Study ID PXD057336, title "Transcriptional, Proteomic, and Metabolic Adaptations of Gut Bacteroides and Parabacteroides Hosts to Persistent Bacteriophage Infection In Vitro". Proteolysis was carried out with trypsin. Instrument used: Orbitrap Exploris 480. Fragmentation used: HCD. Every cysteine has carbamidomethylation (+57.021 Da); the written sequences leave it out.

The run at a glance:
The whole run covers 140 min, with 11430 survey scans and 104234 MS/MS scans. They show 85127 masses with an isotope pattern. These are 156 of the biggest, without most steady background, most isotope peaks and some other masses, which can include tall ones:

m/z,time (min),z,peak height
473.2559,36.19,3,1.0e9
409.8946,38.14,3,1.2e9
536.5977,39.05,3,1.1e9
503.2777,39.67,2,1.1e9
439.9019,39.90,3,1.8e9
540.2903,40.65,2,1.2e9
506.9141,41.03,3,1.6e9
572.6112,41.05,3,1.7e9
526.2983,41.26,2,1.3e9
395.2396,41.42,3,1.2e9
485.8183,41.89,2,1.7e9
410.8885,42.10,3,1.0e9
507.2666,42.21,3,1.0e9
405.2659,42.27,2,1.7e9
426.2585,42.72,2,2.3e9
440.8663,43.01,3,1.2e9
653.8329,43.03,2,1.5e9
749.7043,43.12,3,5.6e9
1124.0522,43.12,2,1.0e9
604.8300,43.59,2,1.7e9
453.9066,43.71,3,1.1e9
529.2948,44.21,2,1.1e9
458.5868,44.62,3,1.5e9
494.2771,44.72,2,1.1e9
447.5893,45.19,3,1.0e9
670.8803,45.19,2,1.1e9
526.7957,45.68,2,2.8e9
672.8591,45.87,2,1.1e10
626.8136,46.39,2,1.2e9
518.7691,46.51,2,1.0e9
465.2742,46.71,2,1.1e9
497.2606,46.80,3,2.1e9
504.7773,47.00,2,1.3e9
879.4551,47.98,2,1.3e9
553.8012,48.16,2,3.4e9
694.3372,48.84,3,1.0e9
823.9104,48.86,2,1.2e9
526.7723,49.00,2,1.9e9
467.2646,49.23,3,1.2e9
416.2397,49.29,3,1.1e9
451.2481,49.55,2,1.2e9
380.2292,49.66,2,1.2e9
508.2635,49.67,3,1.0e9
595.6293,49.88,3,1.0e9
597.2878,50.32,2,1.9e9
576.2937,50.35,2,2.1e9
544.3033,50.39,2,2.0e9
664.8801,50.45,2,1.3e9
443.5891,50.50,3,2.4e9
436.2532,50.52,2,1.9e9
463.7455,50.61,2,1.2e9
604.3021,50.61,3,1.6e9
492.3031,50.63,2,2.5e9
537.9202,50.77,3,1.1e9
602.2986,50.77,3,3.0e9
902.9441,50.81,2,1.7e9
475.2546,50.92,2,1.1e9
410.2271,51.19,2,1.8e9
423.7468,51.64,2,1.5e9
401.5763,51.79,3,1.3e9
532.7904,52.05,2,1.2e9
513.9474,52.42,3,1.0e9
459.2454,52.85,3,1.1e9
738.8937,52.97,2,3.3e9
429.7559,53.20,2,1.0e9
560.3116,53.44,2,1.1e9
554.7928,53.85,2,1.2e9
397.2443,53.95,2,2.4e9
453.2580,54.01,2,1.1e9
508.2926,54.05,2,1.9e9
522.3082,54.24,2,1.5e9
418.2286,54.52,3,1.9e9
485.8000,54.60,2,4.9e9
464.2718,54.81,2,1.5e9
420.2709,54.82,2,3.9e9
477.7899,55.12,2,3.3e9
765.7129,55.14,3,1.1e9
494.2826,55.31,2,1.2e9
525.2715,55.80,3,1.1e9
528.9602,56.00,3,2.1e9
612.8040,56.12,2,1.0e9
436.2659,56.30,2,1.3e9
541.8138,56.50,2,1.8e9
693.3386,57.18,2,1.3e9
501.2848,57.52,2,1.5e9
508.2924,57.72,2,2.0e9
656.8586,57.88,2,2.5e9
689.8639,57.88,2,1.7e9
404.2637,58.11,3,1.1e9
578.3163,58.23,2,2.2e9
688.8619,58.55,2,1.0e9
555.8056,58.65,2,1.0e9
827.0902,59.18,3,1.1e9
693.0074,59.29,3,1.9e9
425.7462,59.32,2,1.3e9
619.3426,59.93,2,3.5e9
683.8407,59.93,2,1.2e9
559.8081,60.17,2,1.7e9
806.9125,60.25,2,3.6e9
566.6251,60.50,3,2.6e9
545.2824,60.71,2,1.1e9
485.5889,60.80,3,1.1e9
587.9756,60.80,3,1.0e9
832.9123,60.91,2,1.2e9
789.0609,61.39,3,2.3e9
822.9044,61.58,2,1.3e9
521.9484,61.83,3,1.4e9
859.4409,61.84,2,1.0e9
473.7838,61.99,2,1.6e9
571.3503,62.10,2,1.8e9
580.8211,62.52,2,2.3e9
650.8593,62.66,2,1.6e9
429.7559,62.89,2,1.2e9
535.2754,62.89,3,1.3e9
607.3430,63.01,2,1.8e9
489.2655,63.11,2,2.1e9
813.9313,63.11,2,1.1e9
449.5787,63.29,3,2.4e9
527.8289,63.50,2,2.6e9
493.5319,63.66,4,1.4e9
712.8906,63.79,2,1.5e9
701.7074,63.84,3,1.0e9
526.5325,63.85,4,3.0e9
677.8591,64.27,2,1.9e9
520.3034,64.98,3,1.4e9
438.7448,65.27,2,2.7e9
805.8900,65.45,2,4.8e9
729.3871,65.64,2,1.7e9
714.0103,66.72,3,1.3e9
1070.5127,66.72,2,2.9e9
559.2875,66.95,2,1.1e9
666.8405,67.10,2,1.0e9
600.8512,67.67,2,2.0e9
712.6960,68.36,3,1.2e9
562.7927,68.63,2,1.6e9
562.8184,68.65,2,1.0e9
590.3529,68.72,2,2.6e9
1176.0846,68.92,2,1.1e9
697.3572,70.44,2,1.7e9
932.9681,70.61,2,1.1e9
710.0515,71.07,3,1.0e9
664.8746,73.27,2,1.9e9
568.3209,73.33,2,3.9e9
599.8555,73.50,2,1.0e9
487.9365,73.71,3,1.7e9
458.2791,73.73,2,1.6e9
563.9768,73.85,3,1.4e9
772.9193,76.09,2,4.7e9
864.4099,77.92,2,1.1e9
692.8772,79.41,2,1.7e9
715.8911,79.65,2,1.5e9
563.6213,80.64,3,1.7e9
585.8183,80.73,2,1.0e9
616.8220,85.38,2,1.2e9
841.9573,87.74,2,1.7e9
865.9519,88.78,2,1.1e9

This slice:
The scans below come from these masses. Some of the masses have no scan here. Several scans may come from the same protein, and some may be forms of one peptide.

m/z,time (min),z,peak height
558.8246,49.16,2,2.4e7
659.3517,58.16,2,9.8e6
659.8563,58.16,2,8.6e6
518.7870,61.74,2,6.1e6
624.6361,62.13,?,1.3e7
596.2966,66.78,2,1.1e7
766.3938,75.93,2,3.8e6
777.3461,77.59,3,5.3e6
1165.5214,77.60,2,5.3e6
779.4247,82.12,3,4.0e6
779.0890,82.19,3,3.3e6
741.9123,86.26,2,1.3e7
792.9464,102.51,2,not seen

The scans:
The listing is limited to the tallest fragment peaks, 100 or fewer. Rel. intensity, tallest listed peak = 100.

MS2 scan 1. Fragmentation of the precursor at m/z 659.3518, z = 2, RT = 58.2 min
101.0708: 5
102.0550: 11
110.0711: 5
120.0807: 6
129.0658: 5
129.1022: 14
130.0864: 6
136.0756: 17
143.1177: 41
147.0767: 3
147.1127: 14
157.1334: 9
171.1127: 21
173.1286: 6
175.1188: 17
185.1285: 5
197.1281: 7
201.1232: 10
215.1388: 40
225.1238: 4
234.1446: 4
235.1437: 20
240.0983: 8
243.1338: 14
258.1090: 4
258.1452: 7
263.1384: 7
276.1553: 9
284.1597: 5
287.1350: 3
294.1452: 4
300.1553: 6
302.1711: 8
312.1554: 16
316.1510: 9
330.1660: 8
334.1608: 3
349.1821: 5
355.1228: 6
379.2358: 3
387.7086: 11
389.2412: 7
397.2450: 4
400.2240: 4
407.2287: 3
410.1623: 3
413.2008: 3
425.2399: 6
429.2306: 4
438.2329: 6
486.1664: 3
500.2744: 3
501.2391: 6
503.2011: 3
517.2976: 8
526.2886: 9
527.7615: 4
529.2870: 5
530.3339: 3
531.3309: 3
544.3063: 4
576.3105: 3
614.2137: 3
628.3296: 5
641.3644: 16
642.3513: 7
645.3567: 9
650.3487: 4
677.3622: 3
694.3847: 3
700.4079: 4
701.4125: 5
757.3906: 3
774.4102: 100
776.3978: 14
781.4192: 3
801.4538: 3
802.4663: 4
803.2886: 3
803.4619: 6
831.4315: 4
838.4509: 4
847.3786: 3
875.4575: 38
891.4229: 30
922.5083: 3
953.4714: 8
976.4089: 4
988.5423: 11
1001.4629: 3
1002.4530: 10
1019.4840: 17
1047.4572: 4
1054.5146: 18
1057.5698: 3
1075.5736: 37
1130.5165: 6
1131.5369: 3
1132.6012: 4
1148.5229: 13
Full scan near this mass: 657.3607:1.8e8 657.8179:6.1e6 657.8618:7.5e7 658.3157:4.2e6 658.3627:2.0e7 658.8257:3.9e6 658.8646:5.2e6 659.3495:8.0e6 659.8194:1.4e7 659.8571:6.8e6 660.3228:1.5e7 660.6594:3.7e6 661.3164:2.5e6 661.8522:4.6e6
ID: EISLTPTQVSSR [near certain, 99%]
Annotated peaks: 774.4102 (y7) | 215.1388 (a2) | 875.4575 (y8) | 1075.5736 (y10) | 175.1188 (y1) | 312.1554 (b3-H2O) | 243.1338 (b2) | 102.0550 (a1) | 387.7086 (y7(2+)) | 988.5423 (y9) | 201.1232 (internal IS) | 526.2886 (b5-H2O) | 330.1660 (b3) | 302.1711 (a3) | 438.2329 (y8(2+)) | 173.1286 (internal IS-CO) | 425.2399 (b4-H2O) | 349.1821 (y3) | 101.0708 (imm(Q)) | 529.2870 (y10-H2O(2+)) | 225.1238 (b2-H2O) | 650.3487 (precursor-H2O(2+)) | 429.2306 (y8-H2O(2+)) | 677.3622 (y6) | 1057.5698 (y10-H2O) | 757.3906 (y7-NH3) | 576.3105 (y5)
Probable co-eluting peptide: GLEQDMQQIEK, charge 2, m/z 659.82; its peaks: 147.1127 (y1) | 171.1127 (b2) | 276.1553 (y2) | 300.1553 (b3) | 389.2412 (y3) | 517.2976 (y4) | 645.3567 (y5) | 776.3978 (y6) | 891.4229 (y7) | 1019.4840 (y8) | 1148.5229 (y9)

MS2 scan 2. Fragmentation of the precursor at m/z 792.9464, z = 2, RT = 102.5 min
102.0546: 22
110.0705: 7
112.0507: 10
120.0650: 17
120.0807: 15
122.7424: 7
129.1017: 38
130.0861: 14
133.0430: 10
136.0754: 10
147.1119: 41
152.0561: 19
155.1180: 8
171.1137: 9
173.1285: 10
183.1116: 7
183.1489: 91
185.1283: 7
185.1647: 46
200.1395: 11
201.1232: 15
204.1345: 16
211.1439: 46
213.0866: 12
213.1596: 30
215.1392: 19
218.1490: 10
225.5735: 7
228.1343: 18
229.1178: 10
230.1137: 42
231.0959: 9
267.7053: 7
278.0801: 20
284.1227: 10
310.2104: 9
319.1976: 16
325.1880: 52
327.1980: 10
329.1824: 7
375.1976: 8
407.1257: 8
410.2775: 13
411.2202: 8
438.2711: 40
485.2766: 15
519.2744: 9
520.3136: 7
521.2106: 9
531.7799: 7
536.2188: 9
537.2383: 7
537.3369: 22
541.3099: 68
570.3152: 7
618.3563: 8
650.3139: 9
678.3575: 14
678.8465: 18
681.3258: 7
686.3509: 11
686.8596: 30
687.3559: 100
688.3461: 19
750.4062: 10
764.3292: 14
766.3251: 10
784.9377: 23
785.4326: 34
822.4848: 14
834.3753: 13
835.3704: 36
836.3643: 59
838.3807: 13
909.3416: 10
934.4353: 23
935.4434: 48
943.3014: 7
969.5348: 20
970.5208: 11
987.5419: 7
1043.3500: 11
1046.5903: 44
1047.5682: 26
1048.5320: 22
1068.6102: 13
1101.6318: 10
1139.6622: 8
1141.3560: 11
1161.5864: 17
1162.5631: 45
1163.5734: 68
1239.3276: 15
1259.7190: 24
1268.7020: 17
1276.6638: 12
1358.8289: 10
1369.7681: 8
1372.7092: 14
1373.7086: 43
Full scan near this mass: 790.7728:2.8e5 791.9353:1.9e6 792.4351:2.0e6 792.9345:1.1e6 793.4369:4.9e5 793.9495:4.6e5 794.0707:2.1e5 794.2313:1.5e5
ID: not identified

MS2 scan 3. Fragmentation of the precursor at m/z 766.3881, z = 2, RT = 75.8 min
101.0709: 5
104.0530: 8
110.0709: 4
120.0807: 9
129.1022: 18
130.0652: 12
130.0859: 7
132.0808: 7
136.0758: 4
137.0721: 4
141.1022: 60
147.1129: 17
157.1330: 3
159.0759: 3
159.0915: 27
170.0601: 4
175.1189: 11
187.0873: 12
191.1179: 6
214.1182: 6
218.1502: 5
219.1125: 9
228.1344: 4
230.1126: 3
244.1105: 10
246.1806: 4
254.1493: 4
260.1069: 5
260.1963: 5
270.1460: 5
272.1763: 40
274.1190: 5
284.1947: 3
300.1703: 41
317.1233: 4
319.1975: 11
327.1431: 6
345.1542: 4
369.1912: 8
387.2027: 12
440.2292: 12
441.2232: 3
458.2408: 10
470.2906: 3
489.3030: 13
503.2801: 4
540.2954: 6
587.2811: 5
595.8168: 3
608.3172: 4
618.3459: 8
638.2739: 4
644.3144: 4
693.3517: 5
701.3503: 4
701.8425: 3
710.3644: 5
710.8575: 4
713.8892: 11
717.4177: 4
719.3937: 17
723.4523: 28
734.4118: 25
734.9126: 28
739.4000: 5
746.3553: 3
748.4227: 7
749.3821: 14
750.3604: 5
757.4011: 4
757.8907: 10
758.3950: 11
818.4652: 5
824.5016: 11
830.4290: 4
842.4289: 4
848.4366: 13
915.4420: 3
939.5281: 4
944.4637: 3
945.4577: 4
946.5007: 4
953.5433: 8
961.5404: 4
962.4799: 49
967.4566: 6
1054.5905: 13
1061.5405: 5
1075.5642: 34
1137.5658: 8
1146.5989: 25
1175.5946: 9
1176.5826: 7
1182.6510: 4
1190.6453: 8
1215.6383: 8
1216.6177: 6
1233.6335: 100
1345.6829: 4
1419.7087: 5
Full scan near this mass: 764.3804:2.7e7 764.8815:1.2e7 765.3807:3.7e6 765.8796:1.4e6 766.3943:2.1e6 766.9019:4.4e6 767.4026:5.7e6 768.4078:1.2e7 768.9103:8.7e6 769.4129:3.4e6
ID: WGINDQTTLNELK [very likely, 90%]
Annotated peaks: 159.0915 (imm(W)) | 129.1022 (y1-H2O) | 147.1129 (y1) | 758.3950 (precursor-NH3(2+) isotope) | 757.8907 (precursor-NH3(2+)) | 244.1105 (b2) | 1175.5946 (y10) | 130.0859 (y1-NH3) | 818.4652 (y7) | 1061.5405 (y9) | 101.0709 (imm(Q)) | 260.1963 (y2) | 1345.6829 (y12) | 717.4177 (y6) | 503.2801 (y4)
Probable co-eluting peptide: IWSALNETEGLTAK, charge 2, m/z 766.90; its peaks: 218.1502 (y2) | 300.1703 (b2) | 319.1975 (y3) | 387.2027 (b3) | 458.2408 (b4) | 489.3030 (y5) | 618.3459 (y6) | 719.3937 (y7) | 848.4366 (y8) | 962.4799 (y9) | 1075.5642 (y10) | 1146.5989 (y11) | 1233.6335 (y12) | 1419.7087 (y13)

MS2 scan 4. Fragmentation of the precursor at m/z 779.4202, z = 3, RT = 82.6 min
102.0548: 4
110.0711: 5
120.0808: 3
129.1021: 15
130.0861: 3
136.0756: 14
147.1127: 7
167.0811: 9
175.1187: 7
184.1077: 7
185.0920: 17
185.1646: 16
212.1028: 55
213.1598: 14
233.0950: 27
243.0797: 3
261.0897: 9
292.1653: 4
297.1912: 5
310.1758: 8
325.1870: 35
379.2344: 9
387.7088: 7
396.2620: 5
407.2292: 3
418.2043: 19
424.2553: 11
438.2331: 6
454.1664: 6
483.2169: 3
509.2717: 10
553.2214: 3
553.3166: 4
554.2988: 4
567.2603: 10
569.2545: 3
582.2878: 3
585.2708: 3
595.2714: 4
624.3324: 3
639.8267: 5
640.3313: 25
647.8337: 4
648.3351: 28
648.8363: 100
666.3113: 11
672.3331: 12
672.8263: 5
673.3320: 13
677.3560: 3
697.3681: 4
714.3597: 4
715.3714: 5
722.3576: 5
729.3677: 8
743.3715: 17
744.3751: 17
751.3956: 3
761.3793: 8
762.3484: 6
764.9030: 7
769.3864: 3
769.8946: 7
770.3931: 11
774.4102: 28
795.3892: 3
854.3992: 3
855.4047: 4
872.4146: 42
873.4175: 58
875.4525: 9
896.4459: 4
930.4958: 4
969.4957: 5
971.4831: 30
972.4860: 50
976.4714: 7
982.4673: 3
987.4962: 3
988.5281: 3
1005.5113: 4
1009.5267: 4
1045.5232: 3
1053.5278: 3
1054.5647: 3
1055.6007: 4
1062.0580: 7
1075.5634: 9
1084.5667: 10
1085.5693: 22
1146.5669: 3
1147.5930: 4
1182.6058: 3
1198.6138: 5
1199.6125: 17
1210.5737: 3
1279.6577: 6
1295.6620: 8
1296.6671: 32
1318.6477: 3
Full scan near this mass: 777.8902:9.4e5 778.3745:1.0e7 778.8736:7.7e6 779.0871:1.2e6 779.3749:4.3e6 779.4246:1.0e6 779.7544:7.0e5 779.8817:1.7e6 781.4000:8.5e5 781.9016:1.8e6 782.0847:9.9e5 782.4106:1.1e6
Compared with scan 1, the neutral mass is about 1018.55 Da heavier. The peaks in common include that scan's y1, y6, y7, y7(2+), y8, y8(2+) and y10.
ID: IVLTDFSDKEISLTPTQVSSR [very likely, 90%]
Annotated peaks: 774.4102 (y7) | 185.1646 (a2) | 213.1598 (b2) | 875.4525 (y8) | 1075.5634 (y10) | 387.7088 (y7(2+)) | 175.1187 (y1) | 438.2331 (y8(2+)) | 102.0548 (imm(E)) | 120.0808 (imm(F)) | 677.3560 (y6) | 1053.5278 (y19-H2O(2+))
Probable co-eluting peptide: EMPNLVEAYAQYK, charge 2, m/z 778.37; its peaks: 147.1127 (y1) | 261.0897 (b2) | 310.1758 (y2) | 509.2717 (y4) | 585.2708 (b5) | 672.3331 (y5) | 743.3715 (y6) | 872.4146 (y7) | 971.4831 (y8) | 1084.5667 (y9) | 1198.6138 (y10) | 1295.6620 (y11)

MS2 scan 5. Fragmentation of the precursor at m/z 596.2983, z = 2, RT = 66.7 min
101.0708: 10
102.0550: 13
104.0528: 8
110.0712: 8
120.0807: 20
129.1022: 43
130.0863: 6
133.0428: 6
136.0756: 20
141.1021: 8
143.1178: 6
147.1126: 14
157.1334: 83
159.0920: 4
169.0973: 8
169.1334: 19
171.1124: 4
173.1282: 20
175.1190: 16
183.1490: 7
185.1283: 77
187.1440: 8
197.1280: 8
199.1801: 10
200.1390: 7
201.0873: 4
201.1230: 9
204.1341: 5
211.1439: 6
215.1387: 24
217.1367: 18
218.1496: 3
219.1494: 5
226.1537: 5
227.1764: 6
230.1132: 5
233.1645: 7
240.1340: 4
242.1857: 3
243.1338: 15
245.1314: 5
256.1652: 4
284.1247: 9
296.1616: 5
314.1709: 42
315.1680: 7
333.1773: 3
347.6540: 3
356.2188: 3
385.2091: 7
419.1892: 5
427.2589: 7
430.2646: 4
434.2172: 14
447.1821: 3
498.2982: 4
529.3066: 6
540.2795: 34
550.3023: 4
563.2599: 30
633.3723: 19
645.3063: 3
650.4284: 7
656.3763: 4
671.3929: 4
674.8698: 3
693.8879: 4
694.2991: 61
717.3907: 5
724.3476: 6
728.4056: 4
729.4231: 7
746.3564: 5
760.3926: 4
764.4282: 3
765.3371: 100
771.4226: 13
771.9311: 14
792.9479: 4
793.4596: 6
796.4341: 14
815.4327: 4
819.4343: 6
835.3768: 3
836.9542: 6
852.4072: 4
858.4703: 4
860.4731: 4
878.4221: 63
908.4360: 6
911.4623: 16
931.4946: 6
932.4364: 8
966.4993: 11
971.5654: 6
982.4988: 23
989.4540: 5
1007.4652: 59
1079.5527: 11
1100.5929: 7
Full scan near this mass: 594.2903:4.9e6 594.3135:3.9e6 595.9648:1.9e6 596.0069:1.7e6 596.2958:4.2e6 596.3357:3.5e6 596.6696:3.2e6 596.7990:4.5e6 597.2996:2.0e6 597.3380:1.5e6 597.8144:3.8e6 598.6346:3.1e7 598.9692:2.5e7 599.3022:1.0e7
ID: ALELAMECVR [near certain, 99%]
Annotated peaks: 765.3371 (y6) | 157.1334 (a2) | 185.1283 (b2) | 878.4221 (y7) | 694.2991 (y5) | 1007.4652 (y8) | 314.1709 (b3) | 563.2599 (y4) | 215.1387 (internal LE-CO) | 175.1190 (y1) | 243.1338 (internal LE) | 434.2172 (y3) | 102.0550 (imm(E)) | 104.0528 (imm(M)) | 427.2589 (b4) | 133.0428 (imm(C(cam))) | 989.4540 (y8-H2O) | 296.1616 (b3-H2O) | 347.6540 (y5(2+)) | 356.2188 (internal LEL)
Probable co-eluting peptide: LMAELKELETVERPK, charge 3, m/z 596.00; its peaks: 147.1126 (y1) | 245.1314 (b2) | 529.3066 (y4) | 729.4231 (y6) | 815.4327 (b7) | 858.4703 (y7) | 1100.5929 (y9)

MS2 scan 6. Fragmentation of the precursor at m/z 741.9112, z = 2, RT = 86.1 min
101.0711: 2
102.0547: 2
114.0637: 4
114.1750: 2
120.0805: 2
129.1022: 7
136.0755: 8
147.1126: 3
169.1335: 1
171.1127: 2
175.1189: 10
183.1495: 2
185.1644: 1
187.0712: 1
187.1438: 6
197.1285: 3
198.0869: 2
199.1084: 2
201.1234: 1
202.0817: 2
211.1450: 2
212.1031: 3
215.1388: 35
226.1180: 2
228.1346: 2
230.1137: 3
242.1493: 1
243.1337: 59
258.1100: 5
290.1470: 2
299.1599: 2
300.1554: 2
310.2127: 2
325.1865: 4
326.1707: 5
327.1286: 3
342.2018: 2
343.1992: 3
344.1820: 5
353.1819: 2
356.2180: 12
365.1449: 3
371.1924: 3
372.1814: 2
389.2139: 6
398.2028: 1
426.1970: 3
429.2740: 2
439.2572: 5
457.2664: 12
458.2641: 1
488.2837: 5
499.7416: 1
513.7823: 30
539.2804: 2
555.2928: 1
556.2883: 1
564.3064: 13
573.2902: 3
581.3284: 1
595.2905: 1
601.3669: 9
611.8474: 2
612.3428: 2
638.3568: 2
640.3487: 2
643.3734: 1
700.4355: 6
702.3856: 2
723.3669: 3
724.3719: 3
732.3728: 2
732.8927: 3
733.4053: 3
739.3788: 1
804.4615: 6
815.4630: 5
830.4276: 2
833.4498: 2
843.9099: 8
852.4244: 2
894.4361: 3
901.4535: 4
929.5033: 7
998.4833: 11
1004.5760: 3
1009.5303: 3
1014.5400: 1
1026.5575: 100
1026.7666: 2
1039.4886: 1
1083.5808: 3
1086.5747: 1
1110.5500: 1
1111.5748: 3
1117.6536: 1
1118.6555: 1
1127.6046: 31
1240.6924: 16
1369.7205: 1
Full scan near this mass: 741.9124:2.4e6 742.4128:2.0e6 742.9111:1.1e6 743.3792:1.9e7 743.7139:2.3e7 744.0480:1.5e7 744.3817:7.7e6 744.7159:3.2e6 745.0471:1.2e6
ID: LEITPNDVLVVDR [near certain, 99%]
Annotated peaks: 1026.5575 (y9) | 243.1337 (b2) | 215.1388 (a2) | 1127.6046 (y10) | 513.7823 (y9(2+)) | 1240.6924 (y11) | 564.3064 (y10(2+)) | 356.2180 (b3) | 457.2664 (b4) | 175.1189 (y1) | 601.3669 (y5) | 929.5033 (y8) | 700.4355 (y6) | 389.2139 (y3) | 344.1820 (internal EIT) | 815.4630 (y7) | 326.1707 (internal EIT-H2O) | 488.2837 (y4) | 439.2572 (b4-H2O) | 212.1031 (internal PN) | 733.4053 (precursor-NH3(2+)) | 1009.5303 (y9-NH3) | 327.1286 (internal PND) | 426.1970 (internal PNDV) | 290.1470 (y2) | 102.0547 (imm(E)) | 171.1127 (internal TP-CO) | 199.1084 (internal TP) | 611.8474 (y11-H2O(2+)) | 429.2740 (a4) | 539.2804 (internal PNDVL) | 1369.7205 (y12)

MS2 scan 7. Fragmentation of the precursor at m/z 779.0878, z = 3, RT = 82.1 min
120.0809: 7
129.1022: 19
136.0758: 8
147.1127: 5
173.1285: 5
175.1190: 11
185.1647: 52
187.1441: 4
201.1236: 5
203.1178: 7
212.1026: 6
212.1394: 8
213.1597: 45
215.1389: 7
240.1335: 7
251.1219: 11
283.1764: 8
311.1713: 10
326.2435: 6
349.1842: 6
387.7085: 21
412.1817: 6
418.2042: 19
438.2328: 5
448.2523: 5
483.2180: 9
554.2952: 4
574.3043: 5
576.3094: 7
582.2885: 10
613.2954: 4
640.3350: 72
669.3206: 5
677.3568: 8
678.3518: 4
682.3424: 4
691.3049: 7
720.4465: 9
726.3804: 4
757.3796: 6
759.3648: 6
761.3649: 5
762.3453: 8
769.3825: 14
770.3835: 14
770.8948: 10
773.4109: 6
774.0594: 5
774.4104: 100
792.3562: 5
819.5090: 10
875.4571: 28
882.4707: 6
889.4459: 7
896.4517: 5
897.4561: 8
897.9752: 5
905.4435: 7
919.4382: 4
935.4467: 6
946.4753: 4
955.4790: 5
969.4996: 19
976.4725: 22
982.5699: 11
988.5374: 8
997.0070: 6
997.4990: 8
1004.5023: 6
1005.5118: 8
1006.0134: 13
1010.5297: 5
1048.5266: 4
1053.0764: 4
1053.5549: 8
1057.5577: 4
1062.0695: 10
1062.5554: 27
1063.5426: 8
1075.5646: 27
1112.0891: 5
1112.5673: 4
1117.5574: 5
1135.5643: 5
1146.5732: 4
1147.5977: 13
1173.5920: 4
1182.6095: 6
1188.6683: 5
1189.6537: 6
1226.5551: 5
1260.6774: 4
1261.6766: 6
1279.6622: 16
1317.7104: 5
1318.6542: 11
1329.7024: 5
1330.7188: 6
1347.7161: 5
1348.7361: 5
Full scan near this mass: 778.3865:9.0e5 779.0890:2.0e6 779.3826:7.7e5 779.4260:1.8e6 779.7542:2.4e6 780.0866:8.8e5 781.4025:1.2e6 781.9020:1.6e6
Against scan 1, the neutral mass is about 1017.55 Da heavier. Recurring here: that scan's y5, y6, y7, y7(2+), y8, y8(2+), y9 and y10. Moved by the same mass: that scan's b2 to 1260.6774 (b11 here), b3 to 1347.7161 (b12 here).
ID: IVLTDFSNKEISLTPTQVSSR [near certain, 99%]
Annotated peaks: 774.4104 (y7) | 185.1647 (a2) | 213.1597 (b2) | 875.4571 (y8) | 1075.5646 (y10) | 387.7085 (y7(2+)) | 1006.0134 (y18(2+) isotope) | 1147.5977 (b10) | 175.1190 (y1) | 988.5374 (y9) | 1005.5118 (y18(2+)) | 677.3568 (y6) | 120.0809 (imm(F)) | 215.1389 (internal LT) | 576.3094 (y5) | 349.1842 (y3) | 757.3796 (y7-NH3) | 773.4109 (precursor-NH3(3+)) | 326.2435 (b3) | 1261.6766 (b11 isotope) | 1188.6683 (y11) | 438.2328 (y8(2+)) | 201.1236 (internal IS) | 173.1285 (internal IS-CO) | 574.3043 (b10(2+)) | 1317.7104 (y12) | 1347.7161 (b12) | 448.2523 (y4) | 1329.7024 (b12-H2O) | 187.1441 (internal LT-CO) | 1260.6774 (b11) | 1057.5577 (y10-H2O) | 946.4753 (y17-NH3(2+))

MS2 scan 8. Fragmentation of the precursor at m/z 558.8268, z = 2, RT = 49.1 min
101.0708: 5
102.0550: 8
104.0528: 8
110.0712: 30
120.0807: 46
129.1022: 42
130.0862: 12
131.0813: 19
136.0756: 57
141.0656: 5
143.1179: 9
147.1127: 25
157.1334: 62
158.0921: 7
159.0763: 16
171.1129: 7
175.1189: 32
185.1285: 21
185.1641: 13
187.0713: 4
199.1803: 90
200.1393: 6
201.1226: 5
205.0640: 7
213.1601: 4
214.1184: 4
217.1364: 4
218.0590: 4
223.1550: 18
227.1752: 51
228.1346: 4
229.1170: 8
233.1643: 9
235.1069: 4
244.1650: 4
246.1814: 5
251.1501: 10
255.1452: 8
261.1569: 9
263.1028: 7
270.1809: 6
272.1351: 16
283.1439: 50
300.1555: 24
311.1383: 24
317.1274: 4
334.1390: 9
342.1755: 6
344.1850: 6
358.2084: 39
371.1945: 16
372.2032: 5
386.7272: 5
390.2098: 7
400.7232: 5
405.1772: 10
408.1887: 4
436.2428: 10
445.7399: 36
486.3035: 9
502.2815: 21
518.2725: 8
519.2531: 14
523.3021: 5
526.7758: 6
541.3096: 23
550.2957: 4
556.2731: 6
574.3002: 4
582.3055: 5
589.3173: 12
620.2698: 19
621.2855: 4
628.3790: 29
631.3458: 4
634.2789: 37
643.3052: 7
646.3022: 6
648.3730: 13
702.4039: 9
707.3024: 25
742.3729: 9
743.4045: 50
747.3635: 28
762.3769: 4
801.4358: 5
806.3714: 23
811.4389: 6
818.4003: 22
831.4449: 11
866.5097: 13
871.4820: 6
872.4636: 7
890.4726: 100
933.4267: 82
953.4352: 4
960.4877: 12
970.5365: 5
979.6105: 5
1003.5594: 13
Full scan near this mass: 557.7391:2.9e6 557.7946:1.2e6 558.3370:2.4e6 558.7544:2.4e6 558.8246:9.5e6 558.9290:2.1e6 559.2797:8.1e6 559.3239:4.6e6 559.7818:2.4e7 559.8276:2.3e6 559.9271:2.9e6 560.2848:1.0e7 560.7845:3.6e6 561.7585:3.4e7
ID: ILFDAAKPGGK [near certain, 99%]
Annotated peaks: 890.4726 (y9) | 199.1803 (a2) | 227.1752 (b2) | 743.4045 (y8) | 120.0807 (imm(F)) | 129.1022 (y1-H2O) | 358.2084 (y4) | 445.7399 (y9(2+)) | 628.3790 (y7) | 147.1127 (y1) | 502.2815 (y10(2+)) | 1003.5594 (y10) | 130.0862 (y1-NH3) | 405.1772 (internal FDAA) | 486.3035 (y5) | 334.1390 (internal FDA) | 261.1569 (y3) | 872.4636 (y9-H2O) | 372.2032 (y8(2+)) | 970.5365 (b10) | 631.3458 (b6)
Probable co-eluting peptide: YFVSPDM(+15.99)NK, charge 2, m/z 558.75; its peaks: 311.1383 (b2) | 408.1887 (y3) | 620.2698 (y5) | 707.3024 (y6) | 806.3714 (y7) | 953.4352 (y8)

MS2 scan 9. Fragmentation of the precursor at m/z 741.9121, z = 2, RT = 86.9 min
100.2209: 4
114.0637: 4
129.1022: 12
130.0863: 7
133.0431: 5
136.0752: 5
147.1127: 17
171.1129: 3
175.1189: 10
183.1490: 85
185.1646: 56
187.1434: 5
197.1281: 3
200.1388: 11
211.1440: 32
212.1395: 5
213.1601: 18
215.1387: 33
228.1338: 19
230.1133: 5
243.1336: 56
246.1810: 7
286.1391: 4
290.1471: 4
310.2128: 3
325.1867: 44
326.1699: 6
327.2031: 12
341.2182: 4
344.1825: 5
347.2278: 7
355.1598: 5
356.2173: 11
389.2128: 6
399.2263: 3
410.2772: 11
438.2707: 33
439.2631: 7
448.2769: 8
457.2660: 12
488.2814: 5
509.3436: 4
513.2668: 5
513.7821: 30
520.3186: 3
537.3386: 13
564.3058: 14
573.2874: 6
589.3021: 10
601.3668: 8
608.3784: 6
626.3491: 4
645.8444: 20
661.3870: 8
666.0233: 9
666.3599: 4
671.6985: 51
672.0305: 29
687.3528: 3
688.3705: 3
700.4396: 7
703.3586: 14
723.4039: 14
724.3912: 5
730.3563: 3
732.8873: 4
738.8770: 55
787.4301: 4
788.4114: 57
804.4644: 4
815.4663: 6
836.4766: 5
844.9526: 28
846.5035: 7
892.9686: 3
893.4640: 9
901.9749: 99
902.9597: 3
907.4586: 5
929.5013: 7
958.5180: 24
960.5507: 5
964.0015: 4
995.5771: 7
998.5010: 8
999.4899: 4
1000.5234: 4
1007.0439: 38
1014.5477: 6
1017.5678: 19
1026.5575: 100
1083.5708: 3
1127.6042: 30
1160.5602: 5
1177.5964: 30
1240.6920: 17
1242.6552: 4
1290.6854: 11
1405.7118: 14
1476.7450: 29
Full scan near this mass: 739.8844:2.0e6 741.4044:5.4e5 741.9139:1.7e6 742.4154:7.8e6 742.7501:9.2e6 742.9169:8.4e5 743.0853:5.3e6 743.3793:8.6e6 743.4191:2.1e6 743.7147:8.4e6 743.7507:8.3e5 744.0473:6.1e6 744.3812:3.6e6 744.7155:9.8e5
Same precursor as scan 6. Shared peaks include that scan's y6, y7, y8, y9, y9(2+), y10, y10(2+) and y11.
ID: LEITPNDVLVVDR [near certain, 99%]
Annotated peaks: 1026.5575 (y9) | 243.1336 (b2) | 215.1387 (a2) | 513.7821 (y9(2+)) | 1127.6042 (y10) | 1240.6920 (y11) | 564.3058 (y10(2+)) | 457.2660 (b4) | 356.2173 (b3) | 1290.6854 (b12-H2O) | 175.1189 (y1) | 601.3668 (y5) | 700.4396 (y6) | 929.5013 (y8) | 326.1699 (internal EIT-H2O) | 815.4663 (y7) | 389.2128 (y3) | 488.2814 (y4) | 344.1825 (internal EIT) | 290.1471 (y2) | 399.2263 (y7-H2O(2+))
Probable co-eluting peptide: LVPINLVADICGNGKNVTTVK, charge 3, m/z 742.41; its peaks: 147.1127 (y1) | 213.1601 (b2) | 246.1810 (y2) | 310.2128 (b3) | 347.2278 (y3) | 448.2769 (y4) | 537.3386 (b5) | 661.3870 (y6) | 846.5035 (y8) | 960.5507 (y9) | 1017.5678 (y10) | 1177.5964 (y11) | 1405.7118 (y13) | 1476.7450 (y14)

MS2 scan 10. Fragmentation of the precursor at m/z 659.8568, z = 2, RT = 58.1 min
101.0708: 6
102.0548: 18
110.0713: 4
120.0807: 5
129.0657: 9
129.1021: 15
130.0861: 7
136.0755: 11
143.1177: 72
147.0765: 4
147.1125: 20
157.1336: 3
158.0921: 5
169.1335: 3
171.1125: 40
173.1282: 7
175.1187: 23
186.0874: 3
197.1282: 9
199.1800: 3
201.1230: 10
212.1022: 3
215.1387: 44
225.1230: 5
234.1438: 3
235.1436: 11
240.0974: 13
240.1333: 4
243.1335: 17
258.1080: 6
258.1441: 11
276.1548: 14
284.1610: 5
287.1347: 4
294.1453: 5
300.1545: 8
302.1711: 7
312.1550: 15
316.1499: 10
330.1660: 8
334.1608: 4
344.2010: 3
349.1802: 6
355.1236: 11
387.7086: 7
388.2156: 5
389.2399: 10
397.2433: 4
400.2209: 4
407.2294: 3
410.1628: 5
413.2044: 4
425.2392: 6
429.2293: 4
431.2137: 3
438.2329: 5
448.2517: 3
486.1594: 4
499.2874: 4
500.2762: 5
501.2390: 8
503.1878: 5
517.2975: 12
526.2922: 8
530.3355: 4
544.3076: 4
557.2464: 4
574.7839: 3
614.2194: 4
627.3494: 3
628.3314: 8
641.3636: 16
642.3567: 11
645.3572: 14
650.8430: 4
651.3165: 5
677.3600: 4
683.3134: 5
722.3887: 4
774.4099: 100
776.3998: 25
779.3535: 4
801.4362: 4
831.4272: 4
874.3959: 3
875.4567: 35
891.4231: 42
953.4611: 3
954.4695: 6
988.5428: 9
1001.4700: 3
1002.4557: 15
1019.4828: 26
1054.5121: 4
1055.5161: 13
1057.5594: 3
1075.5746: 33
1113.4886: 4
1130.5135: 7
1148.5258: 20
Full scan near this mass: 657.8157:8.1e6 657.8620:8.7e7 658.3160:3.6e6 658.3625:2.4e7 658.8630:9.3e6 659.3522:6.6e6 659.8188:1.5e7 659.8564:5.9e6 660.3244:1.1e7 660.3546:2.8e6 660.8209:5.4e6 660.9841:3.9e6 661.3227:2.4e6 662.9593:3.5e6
ID: EISLTPTQVSSR selected as M+1 [near certain, 99%]
Annotated peaks: 774.4099 (y7) | 215.1387 (a2) | 875.4567 (y8) | 1075.5746 (y10) | 175.1187 (y1) | 102.0548 (a1) | 243.1335 (b2) | 312.1550 (b3-H2O) | 988.5428 (y9) | 330.1660 (b3) | 526.2922 (b5-H2O) | 300.1545 (internal TPT) | 387.7086 (y7(2+)) | 302.1711 (a3) | 101.0708 (imm(Q)) | 349.1802 (y3) | 425.2392 (b4-H2O) | 438.2329 (y8(2+)) | 225.1230 (b2-H2O) | 158.0921 (y1-NH3) | 650.8430 (precursor-NH3(2+)) | 429.2293 (y8-H2O(2+)) | 677.3600 (y6) | 448.2517 (y4) | 1057.5594 (y10-H2O)

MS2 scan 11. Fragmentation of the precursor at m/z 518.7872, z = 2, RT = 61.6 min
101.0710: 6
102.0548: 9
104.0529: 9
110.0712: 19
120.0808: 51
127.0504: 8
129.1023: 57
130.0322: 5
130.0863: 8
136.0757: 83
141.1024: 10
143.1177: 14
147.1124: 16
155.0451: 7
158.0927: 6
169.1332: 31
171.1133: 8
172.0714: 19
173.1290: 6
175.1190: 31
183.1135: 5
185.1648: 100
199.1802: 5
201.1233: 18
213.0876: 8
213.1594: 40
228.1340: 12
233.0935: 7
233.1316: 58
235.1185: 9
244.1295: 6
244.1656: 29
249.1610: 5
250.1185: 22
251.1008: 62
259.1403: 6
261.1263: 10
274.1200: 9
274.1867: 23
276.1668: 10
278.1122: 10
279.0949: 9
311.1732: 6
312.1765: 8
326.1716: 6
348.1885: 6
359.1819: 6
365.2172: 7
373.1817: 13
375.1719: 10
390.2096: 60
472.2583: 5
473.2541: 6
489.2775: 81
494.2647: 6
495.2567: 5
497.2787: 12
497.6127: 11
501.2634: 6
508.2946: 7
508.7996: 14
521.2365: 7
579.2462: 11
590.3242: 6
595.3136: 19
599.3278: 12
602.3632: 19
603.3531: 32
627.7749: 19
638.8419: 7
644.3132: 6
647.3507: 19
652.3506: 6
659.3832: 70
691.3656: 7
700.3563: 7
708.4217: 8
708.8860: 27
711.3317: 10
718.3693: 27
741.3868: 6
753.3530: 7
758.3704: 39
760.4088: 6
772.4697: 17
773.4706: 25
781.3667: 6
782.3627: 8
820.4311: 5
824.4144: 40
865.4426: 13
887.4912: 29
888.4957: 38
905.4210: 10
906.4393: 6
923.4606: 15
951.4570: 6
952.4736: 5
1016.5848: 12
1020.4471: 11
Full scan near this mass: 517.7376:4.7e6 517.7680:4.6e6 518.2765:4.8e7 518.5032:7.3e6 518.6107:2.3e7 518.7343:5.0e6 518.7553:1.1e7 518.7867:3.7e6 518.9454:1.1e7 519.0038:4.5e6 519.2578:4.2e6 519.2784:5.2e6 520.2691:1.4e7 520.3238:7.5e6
ID: IVLTDFSNK [near certain, 98%]
Annotated peaks: 185.1648 (a2) | 129.1023 (y1-H2O) | 120.0808 (imm(F)) | 213.1594 (b2) | 824.4144 (y7) | 147.1124 (y1) | 711.3317 (y6) | 130.0863 (y1-NH3) | 244.1295 (y2-NH3) | 348.1885 (y3) | 495.2567 (y4)
Probable co-eluting peptide: M(+15.99)INYKDLGLVNTR, charge 3, m/z 518.28; its peaks: 175.1190 (y1) | 261.1263 (b2) | 276.1668 (y2) | 375.1719 (b3) | 390.2096 (y3) | 489.2775 (y4) | 602.3632 (y5) | 659.3832 (y6) | 772.4697 (y7) | 887.4912 (y8) | 951.4570 (b8)

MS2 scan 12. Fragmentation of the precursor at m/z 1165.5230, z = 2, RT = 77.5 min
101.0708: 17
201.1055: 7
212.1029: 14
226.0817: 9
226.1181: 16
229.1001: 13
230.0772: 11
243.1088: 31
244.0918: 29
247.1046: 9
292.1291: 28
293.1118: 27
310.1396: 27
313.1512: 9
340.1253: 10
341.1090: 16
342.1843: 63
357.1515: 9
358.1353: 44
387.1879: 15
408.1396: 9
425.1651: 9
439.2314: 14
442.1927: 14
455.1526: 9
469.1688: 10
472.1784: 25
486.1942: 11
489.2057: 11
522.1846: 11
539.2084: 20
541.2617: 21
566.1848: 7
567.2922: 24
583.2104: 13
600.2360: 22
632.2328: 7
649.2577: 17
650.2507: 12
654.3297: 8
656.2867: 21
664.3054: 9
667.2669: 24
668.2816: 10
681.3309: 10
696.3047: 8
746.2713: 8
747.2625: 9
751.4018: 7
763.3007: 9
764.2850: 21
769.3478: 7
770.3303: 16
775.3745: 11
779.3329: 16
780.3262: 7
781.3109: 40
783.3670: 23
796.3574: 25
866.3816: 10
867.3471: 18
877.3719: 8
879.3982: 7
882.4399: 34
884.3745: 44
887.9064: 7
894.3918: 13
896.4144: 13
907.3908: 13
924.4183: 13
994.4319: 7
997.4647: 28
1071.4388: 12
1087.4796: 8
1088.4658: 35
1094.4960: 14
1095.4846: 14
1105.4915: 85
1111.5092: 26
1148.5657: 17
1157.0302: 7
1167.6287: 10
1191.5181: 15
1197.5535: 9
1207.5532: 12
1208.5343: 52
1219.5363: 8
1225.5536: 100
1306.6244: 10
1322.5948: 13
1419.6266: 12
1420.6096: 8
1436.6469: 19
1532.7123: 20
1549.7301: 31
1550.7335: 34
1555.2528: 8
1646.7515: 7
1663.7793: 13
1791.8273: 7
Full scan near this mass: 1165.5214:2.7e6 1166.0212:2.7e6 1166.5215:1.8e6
ID: MPIPQSEVDNNPNLNQNDQY [near certain, 98%]
Annotated peaks: 1225.5536 (b11) | 1105.4915 (y9) | 342.1843 (b3) | 1208.5343 (b11-NH3) | 358.1353 (internal QND) | 781.3109 (y6) | 1088.4658 (y9-NH3) | 882.4399 (b8) | 1550.7335 (b14 isotope) | 1549.7301 (b14) | 243.1088 (internal NQ) | 244.0918 (internal DQ) | 997.4647 (b9) | 292.1291 (y2-H2O) | 310.1396 (y2) | 293.1118 (y2-NH3) | 1111.5092 (b10) | 472.1784 (internal NQND) | 567.2922 (b5) | 667.2669 (y5) | 783.3670 (b7) | 541.2617 (internal PQSEV) | 656.2867 (internal PQSEVD) | 764.2850 (y6-NH3) | 1532.7123 (b14-NH3) | 539.2084 (y4) | 1436.6469 (b13) | 101.0708 (imm(Q)) | 649.2577 (y5-H2O) | 226.1181 (internal PQ) | 439.2314 (b4) | 212.1029 (internal NP) | 442.1927 (internal PQSE) | 229.1001 (b2) | 1663.7793 (b15) | 894.3918 (y7) | 1322.5948 (b12) | 1207.5532 (b11-H2O) | 1419.6266 (b13-NH3) | 522.1846 (y4-NH3) | 230.0772 (internal DN) | 486.1942 (internal QNDQ) | 681.3309 (internal PNLNQN) | 357.1515 (internal NQN) | 1197.5535 (a11) | 313.1512 (internal PQS) | 763.3007 (y6-H2O) | 425.1651 (y3) | 408.1396 (y3-NH3) | 654.3297 (b6) | 1219.5363 (y10) | 1087.4796 (y9-H2O) | 877.3719 (y7-NH3) | 1646.7515 (b15-NH3) | 1791.8273 (b16) | 201.1055 (a2)

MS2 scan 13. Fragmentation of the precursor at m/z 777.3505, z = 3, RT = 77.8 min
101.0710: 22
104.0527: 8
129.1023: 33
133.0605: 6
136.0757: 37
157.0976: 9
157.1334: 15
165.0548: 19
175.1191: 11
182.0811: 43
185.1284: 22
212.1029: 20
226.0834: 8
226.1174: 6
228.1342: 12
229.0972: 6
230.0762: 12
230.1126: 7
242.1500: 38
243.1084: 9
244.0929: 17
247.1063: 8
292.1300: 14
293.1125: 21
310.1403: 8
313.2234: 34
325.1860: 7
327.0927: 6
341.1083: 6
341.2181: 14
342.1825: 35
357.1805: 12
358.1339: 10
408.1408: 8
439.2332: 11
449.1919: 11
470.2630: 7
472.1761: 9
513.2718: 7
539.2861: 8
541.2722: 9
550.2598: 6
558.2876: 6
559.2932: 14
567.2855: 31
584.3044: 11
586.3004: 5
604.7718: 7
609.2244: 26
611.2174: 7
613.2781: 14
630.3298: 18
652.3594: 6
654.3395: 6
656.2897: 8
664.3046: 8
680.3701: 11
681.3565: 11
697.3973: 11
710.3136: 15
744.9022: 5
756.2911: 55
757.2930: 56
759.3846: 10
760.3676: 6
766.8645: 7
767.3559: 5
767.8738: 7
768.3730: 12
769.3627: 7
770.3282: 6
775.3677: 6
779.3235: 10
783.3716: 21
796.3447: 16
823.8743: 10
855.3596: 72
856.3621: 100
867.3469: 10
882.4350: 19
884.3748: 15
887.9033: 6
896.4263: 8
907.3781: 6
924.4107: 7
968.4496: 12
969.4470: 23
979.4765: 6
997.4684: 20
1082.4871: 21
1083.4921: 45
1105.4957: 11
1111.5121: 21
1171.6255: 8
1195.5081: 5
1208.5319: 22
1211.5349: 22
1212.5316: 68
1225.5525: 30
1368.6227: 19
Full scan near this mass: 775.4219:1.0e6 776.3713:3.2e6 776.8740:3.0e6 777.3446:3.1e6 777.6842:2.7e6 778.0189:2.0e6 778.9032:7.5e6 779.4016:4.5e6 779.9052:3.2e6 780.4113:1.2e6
The same neutral mass as scan 12, in a different charge state and at about the same time. The peaks in common include scan 12's b6, b7, b8, b9, b10, b11, y2 and y9.
ID: MPIPQSEVDNNPNLNQNDQY [near certain, 99%]
Annotated peaks: 182.0811 (y1) | 136.0757 (imm(Y)) | 342.1825 (b3) | 567.2855 (b5) | 1225.5525 (b11) | 101.0710 (imm(Q)) | 1208.5319 (b11-NH3) | 1111.5121 (b10) | 293.1125 (y2-NH3) | 783.3716 (b7) | 997.4684 (b9) | 882.4350 (b8) | 292.1300 (y2-H2O) | 439.2332 (b4) | 1105.4957 (y9) | 358.1339 (internal QND) | 472.1761 (internal NQND) | 656.2897 (internal PQSEVD) | 408.1408 (y3-NH3) | 310.1403 (y2) | 104.0527 (imm(M)) | 325.1860 (internal PNL) | 654.3395 (b6) | 229.0972 (b2) | 550.2598 (b5-NH3)
Probable co-eluting peptide: LAGVENIVFCCNR, charge 2, m/z 776.37; its peaks: 175.1191 (y1) | 185.1284 (b2) | 242.1500 (b3) | 341.2181 (b4) | 449.1919 (y3) | 470.2630 (b5) | 584.3044 (b6) | 609.2244 (y4) | 756.2911 (y5) | 855.3596 (y6) | 968.4496 (y7) | 1082.4871 (y8) | 1211.5349 (y9)

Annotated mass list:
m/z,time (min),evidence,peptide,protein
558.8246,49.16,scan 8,ILFDAAKPGGK,Uncharacterized protein (A0A6N2X4U5)
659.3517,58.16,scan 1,EISLTPTQVSSR,Uncharacterized protein (A0A6N2X4U5)
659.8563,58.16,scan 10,EISLTPTQVSSR selected as M+1,Uncharacterized protein (A0A6N2X4U5)
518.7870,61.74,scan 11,IVLTDFSNK,Uncharacterized protein (A0A6N2X4U5)
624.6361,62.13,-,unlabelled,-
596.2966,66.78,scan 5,ALELAMECVR,RagB/SusD family nutrient uptake outer membrane protein (A0A412PJM4)
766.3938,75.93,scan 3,WGINDQTTLNELK,RagB/SusD family nutrient uptake outer membrane protein (A0A412PJM4)
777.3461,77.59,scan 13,MPIPQSEVDNNPNLNQNDQY,RagB/SusD family nutrient uptake outer membrane protein (A0A412PJM4)
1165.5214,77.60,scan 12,MPIPQSEVDNNPNLNQNDQY,RagB/SusD family nutrient uptake outer membrane protein (A0A412PJM4)
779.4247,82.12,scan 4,IVLTDFSDKEISLTPTQVSSR,Uncharacterized protein (A0A6N2X4U5) (or a close relative)
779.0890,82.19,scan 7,IVLTDFSNKEISLTPTQVSSR,Uncharacterized protein (A0A6N2X4U5)
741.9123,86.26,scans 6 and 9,LEITPNDVLVVDR,Uncharacterized protein (A0A6N2X4U5)
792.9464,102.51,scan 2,unlabelled,-

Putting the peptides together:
- Scans 1, 4, 6, 7, 8, 9, 10 and 11: 6 peptides of Uncharacterized protein (BILFYP9_04168, A0A6N2X4U5, Bacteroides intestinalis). These scans cover residues 93-105, 134-144 and 162-182 of its 198 residues. 1 of the peptides could also come from a close relative.
- Scans 3, 5, 12 and 13: 3 peptides of RagB/SusD family nutrient uptake outer membrane protein (DWX27_01185, A0A412PJM4, Bacteroides intestinalis). These scans cover residues 458-467, 474-486 and 503-522 of its 522 residues.